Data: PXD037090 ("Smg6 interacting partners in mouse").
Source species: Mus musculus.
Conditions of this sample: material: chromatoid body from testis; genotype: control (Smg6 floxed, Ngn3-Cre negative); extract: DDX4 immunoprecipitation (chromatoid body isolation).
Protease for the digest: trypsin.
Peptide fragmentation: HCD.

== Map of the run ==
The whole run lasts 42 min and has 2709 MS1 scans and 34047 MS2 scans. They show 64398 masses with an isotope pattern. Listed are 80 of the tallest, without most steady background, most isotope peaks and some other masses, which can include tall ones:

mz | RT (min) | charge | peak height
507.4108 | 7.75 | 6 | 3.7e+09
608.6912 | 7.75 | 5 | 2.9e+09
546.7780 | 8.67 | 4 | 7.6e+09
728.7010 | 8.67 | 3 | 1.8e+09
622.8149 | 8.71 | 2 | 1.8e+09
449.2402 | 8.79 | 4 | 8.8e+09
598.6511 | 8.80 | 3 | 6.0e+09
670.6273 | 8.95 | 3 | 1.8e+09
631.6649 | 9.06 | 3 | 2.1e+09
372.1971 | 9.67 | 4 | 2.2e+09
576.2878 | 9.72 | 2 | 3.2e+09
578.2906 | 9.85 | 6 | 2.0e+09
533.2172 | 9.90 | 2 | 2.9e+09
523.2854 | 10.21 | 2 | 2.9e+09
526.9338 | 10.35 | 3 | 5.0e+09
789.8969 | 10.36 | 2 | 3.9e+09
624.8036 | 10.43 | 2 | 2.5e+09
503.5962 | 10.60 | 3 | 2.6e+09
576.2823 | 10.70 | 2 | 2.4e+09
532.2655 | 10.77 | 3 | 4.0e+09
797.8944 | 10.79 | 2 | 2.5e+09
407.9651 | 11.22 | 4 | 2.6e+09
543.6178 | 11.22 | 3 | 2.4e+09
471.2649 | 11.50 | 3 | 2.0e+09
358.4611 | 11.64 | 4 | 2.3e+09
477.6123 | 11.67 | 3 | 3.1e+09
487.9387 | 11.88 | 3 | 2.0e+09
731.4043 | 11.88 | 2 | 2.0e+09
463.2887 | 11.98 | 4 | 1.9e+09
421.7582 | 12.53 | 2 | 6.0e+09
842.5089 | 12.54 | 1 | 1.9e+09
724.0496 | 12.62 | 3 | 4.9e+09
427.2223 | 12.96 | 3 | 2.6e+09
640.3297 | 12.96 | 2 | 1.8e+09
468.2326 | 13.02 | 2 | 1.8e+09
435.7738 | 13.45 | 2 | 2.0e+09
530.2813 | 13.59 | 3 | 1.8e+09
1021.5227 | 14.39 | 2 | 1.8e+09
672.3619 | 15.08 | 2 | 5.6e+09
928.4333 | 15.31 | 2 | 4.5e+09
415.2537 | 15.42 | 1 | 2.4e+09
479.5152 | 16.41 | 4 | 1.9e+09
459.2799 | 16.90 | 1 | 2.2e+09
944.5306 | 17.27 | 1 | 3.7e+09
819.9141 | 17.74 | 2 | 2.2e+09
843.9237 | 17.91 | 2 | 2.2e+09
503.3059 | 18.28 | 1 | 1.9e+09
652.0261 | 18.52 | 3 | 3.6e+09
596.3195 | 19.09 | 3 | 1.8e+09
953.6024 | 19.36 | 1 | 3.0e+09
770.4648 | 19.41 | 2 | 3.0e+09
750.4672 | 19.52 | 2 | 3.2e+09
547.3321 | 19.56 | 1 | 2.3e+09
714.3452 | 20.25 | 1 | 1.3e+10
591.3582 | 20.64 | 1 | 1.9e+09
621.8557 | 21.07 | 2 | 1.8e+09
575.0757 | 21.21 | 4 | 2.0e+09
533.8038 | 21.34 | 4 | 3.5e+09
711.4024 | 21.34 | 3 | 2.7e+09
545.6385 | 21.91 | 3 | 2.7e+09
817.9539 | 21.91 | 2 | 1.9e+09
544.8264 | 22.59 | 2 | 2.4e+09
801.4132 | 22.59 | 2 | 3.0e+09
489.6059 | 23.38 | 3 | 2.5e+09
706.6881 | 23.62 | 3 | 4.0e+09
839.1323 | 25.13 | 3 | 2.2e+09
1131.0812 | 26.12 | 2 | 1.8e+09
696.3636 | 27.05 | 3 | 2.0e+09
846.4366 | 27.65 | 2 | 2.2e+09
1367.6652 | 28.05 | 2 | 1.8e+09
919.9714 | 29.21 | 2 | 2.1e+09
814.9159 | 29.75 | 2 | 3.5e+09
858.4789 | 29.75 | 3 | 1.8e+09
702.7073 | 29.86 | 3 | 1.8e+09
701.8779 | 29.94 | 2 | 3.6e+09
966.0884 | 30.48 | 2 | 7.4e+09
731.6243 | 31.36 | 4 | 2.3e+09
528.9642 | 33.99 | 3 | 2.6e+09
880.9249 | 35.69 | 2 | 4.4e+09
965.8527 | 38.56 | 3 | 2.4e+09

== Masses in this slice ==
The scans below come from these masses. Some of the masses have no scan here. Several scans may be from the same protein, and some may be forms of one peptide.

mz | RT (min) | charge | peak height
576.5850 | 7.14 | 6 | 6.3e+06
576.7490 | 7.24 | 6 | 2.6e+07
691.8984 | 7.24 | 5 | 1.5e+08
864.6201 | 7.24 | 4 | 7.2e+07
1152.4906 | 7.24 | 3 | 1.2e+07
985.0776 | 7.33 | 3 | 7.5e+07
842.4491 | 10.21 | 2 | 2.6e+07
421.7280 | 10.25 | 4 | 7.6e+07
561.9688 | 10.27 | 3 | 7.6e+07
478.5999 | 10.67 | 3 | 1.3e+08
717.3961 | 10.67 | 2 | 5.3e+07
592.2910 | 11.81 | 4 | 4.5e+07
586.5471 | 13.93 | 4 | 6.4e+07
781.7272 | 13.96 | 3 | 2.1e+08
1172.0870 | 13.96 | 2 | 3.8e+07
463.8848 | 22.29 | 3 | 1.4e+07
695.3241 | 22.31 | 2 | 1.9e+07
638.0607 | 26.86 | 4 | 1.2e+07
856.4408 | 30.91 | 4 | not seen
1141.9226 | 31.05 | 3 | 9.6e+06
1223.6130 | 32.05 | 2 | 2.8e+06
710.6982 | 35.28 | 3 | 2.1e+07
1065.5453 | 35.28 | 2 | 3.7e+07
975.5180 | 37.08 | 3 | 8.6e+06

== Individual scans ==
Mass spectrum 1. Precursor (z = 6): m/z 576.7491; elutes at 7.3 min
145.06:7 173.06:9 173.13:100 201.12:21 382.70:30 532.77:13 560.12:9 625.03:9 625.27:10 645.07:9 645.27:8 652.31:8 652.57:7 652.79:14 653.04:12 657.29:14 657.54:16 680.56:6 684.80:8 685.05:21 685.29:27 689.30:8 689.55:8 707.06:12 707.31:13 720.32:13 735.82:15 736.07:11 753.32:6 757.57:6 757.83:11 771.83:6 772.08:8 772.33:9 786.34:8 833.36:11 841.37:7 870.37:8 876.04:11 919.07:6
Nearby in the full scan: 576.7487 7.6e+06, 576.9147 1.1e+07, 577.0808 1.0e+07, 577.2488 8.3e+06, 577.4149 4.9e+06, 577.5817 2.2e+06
Candidates, best first: {"SLNGGSDAQESNHPQHN[+0.9840]GDSNEDGKDSREASSK": "very weak", "SLN[+0.9840]GGSDAQESNHPQHNGDSNEDGKDSREASSK": "very weak"}
Fragment annotation (first sequence):
173.13 a2
382.70 y7++
201.12 b2
720.32 y20+++
532.77 y10++
876.04 y24+++
645.27 y18+++
841.37 y16++
753.32 b15-NH3++

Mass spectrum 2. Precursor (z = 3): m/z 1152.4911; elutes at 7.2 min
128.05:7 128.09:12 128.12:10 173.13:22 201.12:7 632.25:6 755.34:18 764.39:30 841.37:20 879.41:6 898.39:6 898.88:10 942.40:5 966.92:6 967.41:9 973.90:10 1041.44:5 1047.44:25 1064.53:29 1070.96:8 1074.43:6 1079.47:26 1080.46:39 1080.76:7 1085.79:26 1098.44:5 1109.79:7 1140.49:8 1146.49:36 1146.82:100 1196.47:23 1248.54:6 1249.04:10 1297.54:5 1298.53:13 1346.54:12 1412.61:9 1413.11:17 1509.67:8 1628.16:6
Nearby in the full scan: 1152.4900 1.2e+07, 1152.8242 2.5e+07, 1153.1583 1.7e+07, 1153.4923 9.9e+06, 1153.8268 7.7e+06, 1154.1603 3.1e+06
Candidates, best first: {"SLN[+0.9840]GGSDAQESNHPQHNGDSNEDGKDSREASSK": "strong"}
Fragment annotation:
1146.82 precursor-NH3+++
1146.49 precursor-H2O+++
764.39 y7
1064.53 y10
1085.79 y31+++
1079.47 y20++
1047.44 y30+++
1196.47 b23++
173.13 a2
841.37 y16++
755.34 y14++
1413.11 y26++ M+1
1298.53 b13
1346.54 b26++
973.90 b19++
1249.04 y23++ M+1
898.88 y17++ M+1
1412.61 y26++
967.41 y18++ M+1
1509.67 y14
1070.96 y20-NH3++
201.12 b2
898.39 y17++
1074.43 b21++
1628.16 y31++
632.25 b7
966.92 y18++
1248.54 y23++
879.41 y8

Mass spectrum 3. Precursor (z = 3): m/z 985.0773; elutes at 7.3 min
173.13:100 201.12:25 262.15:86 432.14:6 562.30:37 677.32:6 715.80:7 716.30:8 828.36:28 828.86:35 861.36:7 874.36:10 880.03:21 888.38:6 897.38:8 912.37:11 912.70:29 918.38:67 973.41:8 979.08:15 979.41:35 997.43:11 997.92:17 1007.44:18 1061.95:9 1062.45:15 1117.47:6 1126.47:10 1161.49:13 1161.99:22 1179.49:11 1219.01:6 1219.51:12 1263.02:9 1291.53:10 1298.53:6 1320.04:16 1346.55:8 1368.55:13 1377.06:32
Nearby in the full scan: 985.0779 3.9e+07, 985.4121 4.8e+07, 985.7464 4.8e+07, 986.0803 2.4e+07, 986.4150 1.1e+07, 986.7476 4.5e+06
Relative to scan 2, this peptide measures about 502.24 Da lighter. The peaks in common include scan 2's b2 and b26++. Moved by the same mass, divided by the ion's charge: that scan's y7 to 262.15 (y2 here), y10 to 562.30 (y5 here), y14 to 1007.44 (y9 here), y31++ to 1377.06 (y26++ here), y31+++ to 918.38 (y26+++ here).
Candidates, best first: {"SLNGGSDAQESNHPQHN[+0.9840]GDSNEDGKDSR": "moderate", "SLNGGSDAQESNHPQ[+0.9840]HNGDSNEDGKDSR": "very weak", "SLNGGSDAQESN[+0.9840]HPQHNGDSNEDGKDSR": "very weak"}
Fragment annotation (first sequence):
173.13 a2
262.15 y2
918.38 y26+++
562.30 y5
979.41 precursor-NH3+++
828.86 y15++
1377.06 y26++
201.12 b2
1161.99 y21++
1007.44 y9
997.92 y18++
1320.04 y25++
1062.45 y19++
979.08 precursor-H2O+++
1161.49 y11-H2O
1368.55 y26-NH3++
1219.51 y22++
1179.49 y11
1291.53 y24++
1126.47 y20++
1263.02 y23++
1346.55 b26++
897.38 y16++
716.30 y13++
1117.47 y20-H2O++
888.38 y16-H2O++
677.32 y6

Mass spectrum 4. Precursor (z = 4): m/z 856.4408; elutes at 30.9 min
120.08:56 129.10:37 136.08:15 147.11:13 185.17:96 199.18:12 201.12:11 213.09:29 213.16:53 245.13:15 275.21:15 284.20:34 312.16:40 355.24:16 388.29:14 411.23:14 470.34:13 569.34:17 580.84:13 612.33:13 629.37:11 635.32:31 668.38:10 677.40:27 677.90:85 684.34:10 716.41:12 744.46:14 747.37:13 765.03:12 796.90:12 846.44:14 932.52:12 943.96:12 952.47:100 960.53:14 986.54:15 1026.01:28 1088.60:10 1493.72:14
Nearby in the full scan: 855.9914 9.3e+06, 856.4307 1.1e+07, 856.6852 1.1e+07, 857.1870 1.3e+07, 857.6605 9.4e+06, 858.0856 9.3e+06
Candidates, best first: {"VIAAMTVGKDVSSLFPDVVNC[+57.0215]MQTDNLELKK": "very strong"}
Fragment annotation:
952.47 y16++
185.17 a2
120.08 imm. F
213.16 b2
312.16 int. PDV
129.10 y1-H2O
284.20 b3
635.32 y16+++
213.09 int. PD
1026.01 y17++
355.24 b4
275.21 y2
986.54 b10
846.44 y14++
411.23 int. PDVV
960.53 y8
744.46 y6
1493.72 y12
388.29 y3
147.11 y1
747.37 y12++
943.96 y16-NH3++
796.90 y13++
201.12 int. TV
1088.60 y9
668.38 b7-H2O
684.34 y17+++

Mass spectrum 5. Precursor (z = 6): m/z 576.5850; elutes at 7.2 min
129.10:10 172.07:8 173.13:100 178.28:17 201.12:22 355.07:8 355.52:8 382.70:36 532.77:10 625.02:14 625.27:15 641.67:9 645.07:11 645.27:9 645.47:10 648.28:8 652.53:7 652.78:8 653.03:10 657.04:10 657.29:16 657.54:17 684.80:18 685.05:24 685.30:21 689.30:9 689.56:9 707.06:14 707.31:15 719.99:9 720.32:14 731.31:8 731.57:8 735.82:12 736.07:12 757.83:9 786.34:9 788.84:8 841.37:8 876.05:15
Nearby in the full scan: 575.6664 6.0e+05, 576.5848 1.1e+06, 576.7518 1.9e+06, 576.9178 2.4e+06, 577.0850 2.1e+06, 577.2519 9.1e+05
Candidates, best first: {"SLNGGSDAQESNHPQHNGDSNEDGKDSREASSK": "weak"}
Fragment annotation:
173.13 a2
382.70 y7++
201.12 b2
720.32 y20+++ M+1
532.77 y10++
129.10 y1-H2O
719.99 y20+++
841.37 y16++
355.52 y10+++

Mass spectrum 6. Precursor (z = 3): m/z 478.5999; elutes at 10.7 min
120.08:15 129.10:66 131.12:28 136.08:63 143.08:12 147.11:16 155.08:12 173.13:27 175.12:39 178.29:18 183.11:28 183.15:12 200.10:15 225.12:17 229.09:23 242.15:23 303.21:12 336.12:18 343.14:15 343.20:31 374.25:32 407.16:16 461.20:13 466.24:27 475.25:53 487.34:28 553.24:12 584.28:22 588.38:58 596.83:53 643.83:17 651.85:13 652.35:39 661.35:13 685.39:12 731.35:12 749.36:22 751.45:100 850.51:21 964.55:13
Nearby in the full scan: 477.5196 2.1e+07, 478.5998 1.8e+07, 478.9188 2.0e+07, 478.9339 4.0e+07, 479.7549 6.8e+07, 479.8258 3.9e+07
Candidates, best first: {"LQNNNVYTIAKR": "very strong"}
Fragment annotation:
751.45 y6
136.08 imm. Y
588.38 y5
596.83 y10++
652.35 y11-NH3++
175.12 y1
374.25 y3
487.34 y4
242.15 b2
229.09 int. NN
584.28 b5
850.51 y7
225.12 b2-NH3
343.14 int. NNN
964.55 y8
651.85 y11-H2O++
303.21 y2

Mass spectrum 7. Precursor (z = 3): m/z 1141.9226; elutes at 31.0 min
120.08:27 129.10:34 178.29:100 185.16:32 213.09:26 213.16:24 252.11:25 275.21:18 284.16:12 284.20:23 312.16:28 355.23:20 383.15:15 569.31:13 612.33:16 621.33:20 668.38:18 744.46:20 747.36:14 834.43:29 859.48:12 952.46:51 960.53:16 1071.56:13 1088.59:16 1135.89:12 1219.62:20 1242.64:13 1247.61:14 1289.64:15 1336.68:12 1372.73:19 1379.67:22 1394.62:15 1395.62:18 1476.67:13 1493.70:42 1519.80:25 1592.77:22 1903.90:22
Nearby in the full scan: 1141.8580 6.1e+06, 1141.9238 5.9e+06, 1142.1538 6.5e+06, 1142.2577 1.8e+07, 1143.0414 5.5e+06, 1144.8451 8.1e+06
Candidates, best first: {"VIAAMTVGKDVSSLFPDVVNC[+57.0215]MQTDNLELKK as its M+1 isotope": "strong"}
Fragment annotation:
952.46 y16++
1493.70 y12
129.10 y1-H2O
185.16 a2
312.16 int. PDV
120.08 imm. F
213.09 int. PD
1519.80 b15
213.16 b2
284.20 b3
1903.90 y16
1379.67 y11
1592.77 y13
355.23 b4
744.46 y6
1219.62 y10
621.33 b13-H2O++
1372.73 b14
275.21 y2
668.38 b7-H2O
960.53 y8
1088.59 y9
747.36 y12++
569.31 b6-H2O
1071.56 y9-NH3
1242.64 b13-NH3
1476.67 y12-NH3
1135.89 precursor-NH3+++
859.48 y7

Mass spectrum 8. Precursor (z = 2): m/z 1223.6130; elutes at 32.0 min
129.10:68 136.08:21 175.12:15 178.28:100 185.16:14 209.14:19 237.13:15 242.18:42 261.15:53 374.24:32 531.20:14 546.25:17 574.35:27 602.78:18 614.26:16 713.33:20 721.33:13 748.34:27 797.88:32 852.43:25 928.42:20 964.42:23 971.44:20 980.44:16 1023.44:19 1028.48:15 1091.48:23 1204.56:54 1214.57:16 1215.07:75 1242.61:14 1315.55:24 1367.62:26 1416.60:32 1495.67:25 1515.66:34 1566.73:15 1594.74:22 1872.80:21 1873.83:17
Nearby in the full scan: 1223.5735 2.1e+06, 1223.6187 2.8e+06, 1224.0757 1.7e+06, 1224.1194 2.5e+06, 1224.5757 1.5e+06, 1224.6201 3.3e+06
Candidates, best first: {"C[+57.0215]RAPEVSQYIYQVYDSILKN": "very strong"}
Fragment annotation:
1215.07 precursor-NH3++
1204.56 b10
261.15 y2
242.18 int. LK
797.88 b13++
374.24 y3
748.34 b12++
574.35 y5
1367.62 b11
1495.67 b12
852.43 y7
1091.48 b9
1594.74 b13
136.08 imm. Y
713.33 b6
971.44 b16-H2O++
928.42 b8
602.78 b10++
614.26 b5
1214.57 precursor-H2O++
980.44 b16++
1028.48 b17-NH3++
1242.61 y10

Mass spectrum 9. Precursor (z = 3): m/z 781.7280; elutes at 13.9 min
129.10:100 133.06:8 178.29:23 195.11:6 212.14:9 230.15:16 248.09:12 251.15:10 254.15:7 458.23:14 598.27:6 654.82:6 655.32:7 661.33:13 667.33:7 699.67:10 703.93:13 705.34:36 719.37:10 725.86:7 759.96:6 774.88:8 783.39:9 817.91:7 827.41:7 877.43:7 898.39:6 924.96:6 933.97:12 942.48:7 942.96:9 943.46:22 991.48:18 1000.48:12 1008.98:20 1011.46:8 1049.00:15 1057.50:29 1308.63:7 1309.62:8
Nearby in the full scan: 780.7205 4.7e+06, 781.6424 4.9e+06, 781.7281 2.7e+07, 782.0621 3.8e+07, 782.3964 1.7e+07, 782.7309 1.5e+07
Candidates, best first: {"TKPPGEEREAEISLKESTLDN": "weak"}
Fragment annotation:
705.34 y19+++
1057.50 y19++
1008.98 y18++
230.15 b2
1049.00 y19-NH3++
1000.48 y18-NH3++
248.09 y2
212.14 b2-H2O
133.06 y1

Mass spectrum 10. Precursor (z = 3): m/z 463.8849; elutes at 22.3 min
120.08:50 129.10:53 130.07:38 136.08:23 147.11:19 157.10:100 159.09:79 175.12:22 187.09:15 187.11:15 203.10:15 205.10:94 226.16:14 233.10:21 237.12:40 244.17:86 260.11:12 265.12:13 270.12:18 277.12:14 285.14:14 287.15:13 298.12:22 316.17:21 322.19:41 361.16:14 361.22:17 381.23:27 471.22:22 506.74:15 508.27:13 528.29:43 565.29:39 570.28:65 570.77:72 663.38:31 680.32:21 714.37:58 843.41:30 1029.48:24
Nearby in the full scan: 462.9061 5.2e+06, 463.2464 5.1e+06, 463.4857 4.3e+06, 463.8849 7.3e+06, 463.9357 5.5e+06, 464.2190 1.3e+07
Candidates, best first: {"TMQWEWFHPK": "very strong"}
Fragment annotation:
205.10 a2
244.17 y2
159.09 imm. W
570.77 y8-H2O++ M+1
570.28 y8-H2O++
714.37 y5
129.10 y1-H2O
120.08 imm. F
528.29 y4
843.41 y6
381.23 y3
471.22 int. WFH
233.10 b2
147.11 y1
506.74 y7-NH3++
285.14 int. FH
361.16 b3
226.16 y2-H2O
260.11 int. MQ

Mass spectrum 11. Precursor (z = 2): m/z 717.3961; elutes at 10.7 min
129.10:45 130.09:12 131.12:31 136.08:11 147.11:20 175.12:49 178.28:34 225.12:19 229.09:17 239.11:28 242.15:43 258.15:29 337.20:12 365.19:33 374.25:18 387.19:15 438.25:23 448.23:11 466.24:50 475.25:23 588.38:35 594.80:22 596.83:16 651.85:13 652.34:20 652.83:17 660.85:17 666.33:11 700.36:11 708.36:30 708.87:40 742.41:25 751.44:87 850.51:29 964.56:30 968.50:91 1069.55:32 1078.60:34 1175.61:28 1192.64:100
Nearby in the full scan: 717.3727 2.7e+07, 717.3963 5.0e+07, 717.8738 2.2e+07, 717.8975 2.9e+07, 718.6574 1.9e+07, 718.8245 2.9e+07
Same neutral mass as scan 6, in a different charge state and at about the same time. The peaks in common include that scan's b2, y1, y3, y5, y6, y7, y8 and y10++.
Candidates, best first: {"LQNNNVYTIAKR": "very strong"}
Fragment annotation:
1192.64 y10
751.44 y6
175.12 y1
242.15 b2
588.38 y5
1078.60 y9
964.56 y8
850.51 y7
1175.61 y10-NH3
652.34 y11-NH3++
225.12 b2-NH3
374.25 y3
229.09 int. NN
660.85 y11++
596.83 y10++
651.85 y11-H2O++
136.08 imm. Y
Likely interfering peptide: GGIHTPEGPIAQEK [z=2] - y1 147.11, b4 365.19, y4 475.25, y7 742.41, y9 968.50, y10 1069.55

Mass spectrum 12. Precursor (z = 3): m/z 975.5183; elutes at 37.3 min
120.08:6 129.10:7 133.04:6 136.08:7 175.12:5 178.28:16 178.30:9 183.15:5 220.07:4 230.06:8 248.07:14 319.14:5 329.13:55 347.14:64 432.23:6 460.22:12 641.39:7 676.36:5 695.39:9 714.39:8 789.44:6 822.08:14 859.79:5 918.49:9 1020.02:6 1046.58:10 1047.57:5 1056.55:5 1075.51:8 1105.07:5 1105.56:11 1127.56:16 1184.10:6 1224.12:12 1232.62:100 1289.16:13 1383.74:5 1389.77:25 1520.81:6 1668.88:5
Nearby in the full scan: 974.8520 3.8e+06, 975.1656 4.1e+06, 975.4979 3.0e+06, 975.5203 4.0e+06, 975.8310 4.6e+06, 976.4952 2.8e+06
Candidates, best first: {"KGMIGNLPPPEEYIVDLMFHPGNLLK as its M+2 isotope": "weak"}
Fragment annotation:
1105.56 y19++ M+1
714.39 b7
641.39 y6
129.10 y1-H2O
136.08 imm. Y
120.08 imm. F
1056.55 y9
1383.74 y12
1105.07 y19++

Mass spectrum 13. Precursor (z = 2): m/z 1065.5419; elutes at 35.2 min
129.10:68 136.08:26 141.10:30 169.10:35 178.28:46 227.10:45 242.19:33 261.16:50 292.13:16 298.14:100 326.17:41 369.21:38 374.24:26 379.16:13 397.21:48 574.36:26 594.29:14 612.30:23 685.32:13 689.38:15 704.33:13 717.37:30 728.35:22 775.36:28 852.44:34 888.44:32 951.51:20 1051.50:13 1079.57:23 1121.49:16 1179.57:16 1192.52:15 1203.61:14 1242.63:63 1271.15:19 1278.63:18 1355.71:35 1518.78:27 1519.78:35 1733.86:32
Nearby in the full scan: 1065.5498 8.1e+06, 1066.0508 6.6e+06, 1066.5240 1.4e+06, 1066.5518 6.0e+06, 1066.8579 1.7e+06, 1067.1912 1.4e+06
Against scan 8, the neutral mass is about 316.14 Da lighter. Recurring here: scan 8's y2, y3, y5, y7 and y10. Moved by the same mass: that scan's b13 to 1278.63 (b11 here).
Candidates, best first: {"APEVSQYIYQVYDSILKN": "very strong"}
Fragment annotation:
298.14 b3
1242.63 y10
261.16 y2
397.21 b4
227.10 int. PE
326.17 int. PEV
369.21 a4
169.10 b2
1355.71 y11
1519.78 y12 M+1
852.44 y7
242.19 int. LK
888.44 b8
1733.86 y14
141.10 a2
775.36 b7
1518.78 y12
374.24 y3
136.08 imm. Y
574.36 y5
612.30 b6
1079.57 y9
951.51 y8
1278.63 b11
1179.57 b10
292.13 int. QY
689.38 y6
594.29 b6-H2O
704.33 int. PEVSQY
1051.50 b9
379.16 int. SQY

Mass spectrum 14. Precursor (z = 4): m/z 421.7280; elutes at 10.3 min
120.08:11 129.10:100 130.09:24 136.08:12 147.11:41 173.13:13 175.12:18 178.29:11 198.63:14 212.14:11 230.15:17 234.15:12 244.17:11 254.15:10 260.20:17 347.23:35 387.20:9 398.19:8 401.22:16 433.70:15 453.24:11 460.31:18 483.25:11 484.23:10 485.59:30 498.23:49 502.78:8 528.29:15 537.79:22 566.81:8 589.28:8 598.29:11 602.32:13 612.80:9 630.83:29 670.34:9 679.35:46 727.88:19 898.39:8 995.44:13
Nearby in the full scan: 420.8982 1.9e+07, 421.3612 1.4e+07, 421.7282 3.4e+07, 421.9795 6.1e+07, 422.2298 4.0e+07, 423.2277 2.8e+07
Candidates, best first: {"TKPPGEEREAEISLK": "very strong"}
Fragment annotation:
129.10 y1-H2O
679.35 y12++
147.11 y1
347.23 y3
485.59 y13+++
630.83 y11++
130.09 y1-NH3
537.79 y9++
727.88 y13++
460.31 y4
230.15 b2
260.20 y2
528.29 y14+++
602.32 y10++
453.24 y12+++
212.14 b2-H2O
670.34 y12-H2O++
612.80 b11++

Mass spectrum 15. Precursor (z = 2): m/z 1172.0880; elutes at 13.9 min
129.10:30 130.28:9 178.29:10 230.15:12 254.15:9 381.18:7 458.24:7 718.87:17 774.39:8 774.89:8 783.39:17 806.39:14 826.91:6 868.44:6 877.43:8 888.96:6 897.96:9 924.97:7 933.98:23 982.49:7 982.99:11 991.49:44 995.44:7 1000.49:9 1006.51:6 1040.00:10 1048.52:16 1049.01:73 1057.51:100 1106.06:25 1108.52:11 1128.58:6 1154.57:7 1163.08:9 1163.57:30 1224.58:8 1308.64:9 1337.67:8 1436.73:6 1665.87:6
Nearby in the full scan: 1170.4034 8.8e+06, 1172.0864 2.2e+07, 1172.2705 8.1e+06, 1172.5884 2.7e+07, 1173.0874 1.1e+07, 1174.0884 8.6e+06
Compared with scan 14, this peptide measures about 659.28 Da heavier. The peaks in common include scan 14's b2. Moved by the same mass, divided by the ion's charge: scan 14's y1 to 806.39 (y7 here), y3 to 1006.51 (y9 here), y13++ to 1057.51 (y19++ here).
Candidates, best first: {"TKPPGEEREAEISLKESTLDN": "strong"}
Fragment annotation:
1057.51 y19++
1049.01 y19-NH3++
1163.57 precursor-NH3++
1106.06 b20++
806.39 y7
230.15 b2
982.99 b18-H2O++
1163.08 precursor-H2O++
897.96 b16++
1224.58 b11
1337.67 b12
381.18 int. PPGE
888.96 b16-H2O++
1665.87 b15
1006.51 y9

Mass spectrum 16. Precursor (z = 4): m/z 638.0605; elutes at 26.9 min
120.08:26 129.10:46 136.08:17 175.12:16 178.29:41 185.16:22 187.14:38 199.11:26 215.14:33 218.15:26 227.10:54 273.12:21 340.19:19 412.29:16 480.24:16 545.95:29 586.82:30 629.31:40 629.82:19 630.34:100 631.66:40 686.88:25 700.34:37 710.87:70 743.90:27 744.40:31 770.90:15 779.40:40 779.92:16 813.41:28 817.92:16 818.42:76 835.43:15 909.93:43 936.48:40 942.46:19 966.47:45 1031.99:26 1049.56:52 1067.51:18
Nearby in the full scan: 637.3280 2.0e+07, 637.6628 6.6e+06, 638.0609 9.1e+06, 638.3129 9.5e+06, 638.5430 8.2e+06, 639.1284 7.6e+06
Candidates, best first: {"ITSNAMINAC[+57.0215]RDFLELAETHSR": "strong"}
Fragment annotation:
966.47 y16++
909.93 y15++
187.14 a2
700.34 y6
215.14 b2
120.08 imm. F
1031.99 y17++
273.12 int. SNA
942.46 y8
1067.51 y18++
175.12 y1

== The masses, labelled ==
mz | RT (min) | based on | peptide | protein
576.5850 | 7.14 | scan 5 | SLNGGSDAQESNHPQHNGDSNEDGKDSREASSK (uncertain) | Psip1, if the peptide is right
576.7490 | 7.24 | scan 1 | SLNGGSDAQESNHPQHN[+0.9840]GDSNEDGKDSREASSK (only a guess) | Psip1, if the peptide is right
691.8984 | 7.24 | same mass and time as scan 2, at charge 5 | SLN[+0.9840]GGSDAQESNHPQHNGDSNEDGKDSREASSK | Psip1
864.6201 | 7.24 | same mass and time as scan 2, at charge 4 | SLN[+0.9840]GGSDAQESNHPQHNGDSNEDGKDSREASSK | Psip1
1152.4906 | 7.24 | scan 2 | SLN[+0.9840]GGSDAQESNHPQHNGDSNEDGKDSREASSK | Psip1
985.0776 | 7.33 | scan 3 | SLNGGSDAQESNHPQHN[+0.9840]GDSNEDGKDSR (site uncertain) | Psip1
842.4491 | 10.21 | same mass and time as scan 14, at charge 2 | TKPPGEEREAEISLK | Psip1
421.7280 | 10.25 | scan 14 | TKPPGEEREAEISLK | Psip1
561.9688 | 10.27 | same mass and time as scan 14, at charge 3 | TKPPGEEREAEISLK | Psip1
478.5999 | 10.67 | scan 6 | LQNNNVYTIAKR | Ap2b1
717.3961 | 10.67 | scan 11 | LQNNNVYTIAKR | Ap2b1
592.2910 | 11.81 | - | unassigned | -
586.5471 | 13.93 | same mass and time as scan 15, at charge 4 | TKPPGEEREAEISLKESTLDN | Psip1
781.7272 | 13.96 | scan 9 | TKPPGEEREAEISLKESTLDN (uncertain) | Psip1, if the peptide is right
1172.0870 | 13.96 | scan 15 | TKPPGEEREAEISLKESTLDN | Psip1
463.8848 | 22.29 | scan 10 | TMQWEWFHPK | Rsph6a
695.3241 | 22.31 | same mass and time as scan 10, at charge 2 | TMQWEWFHPK | Rsph6a
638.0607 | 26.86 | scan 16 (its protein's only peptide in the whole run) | ITSNAMINAC[+57.0215]RDFLELAETHSR | Osbp2 (rests on one peptide)
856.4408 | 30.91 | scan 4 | VIAAMTVGKDVSSLFPDVVNC[+57.0215]MQTDNLELKK | Ap2b1
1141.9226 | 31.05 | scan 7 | VIAAMTVGKDVSSLFPDVVNC[+57.0215]MQTDNLELKK as its M+1 isotope | Ap2b1
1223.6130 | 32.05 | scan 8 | C[+57.0215]RAPEVSQYIYQVYDSILKN | Ap2b1
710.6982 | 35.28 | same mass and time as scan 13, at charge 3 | APEVSQYIYQVYDSILKN | Ap2b1
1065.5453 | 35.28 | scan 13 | APEVSQYIYQVYDSILKN | Ap2b1
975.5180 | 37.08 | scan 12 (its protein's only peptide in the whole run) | KGMIGNLPPPEEYIVDLMFHPGNLLK as its M+2 isotope (uncertain) | Armc3, if the peptide is right (rests on one peptide)

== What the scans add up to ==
- Scans 2, 3, 14 and 15: 4 peptides of PC4 and SFRS1-interacting protein (Psip1, Q99JF8). These scans cover residues 475-528 of its 528 residues. Scans 1, 5 and 9 may belong here too.
- Scans 4, 6, 7, 8, 11 and 13: 4 peptides of AP-2 complex subunit beta (Ap2b1, Q9DBG3). These scans cover residues 37-67, 868-879 and 918-937 of its 937 residues.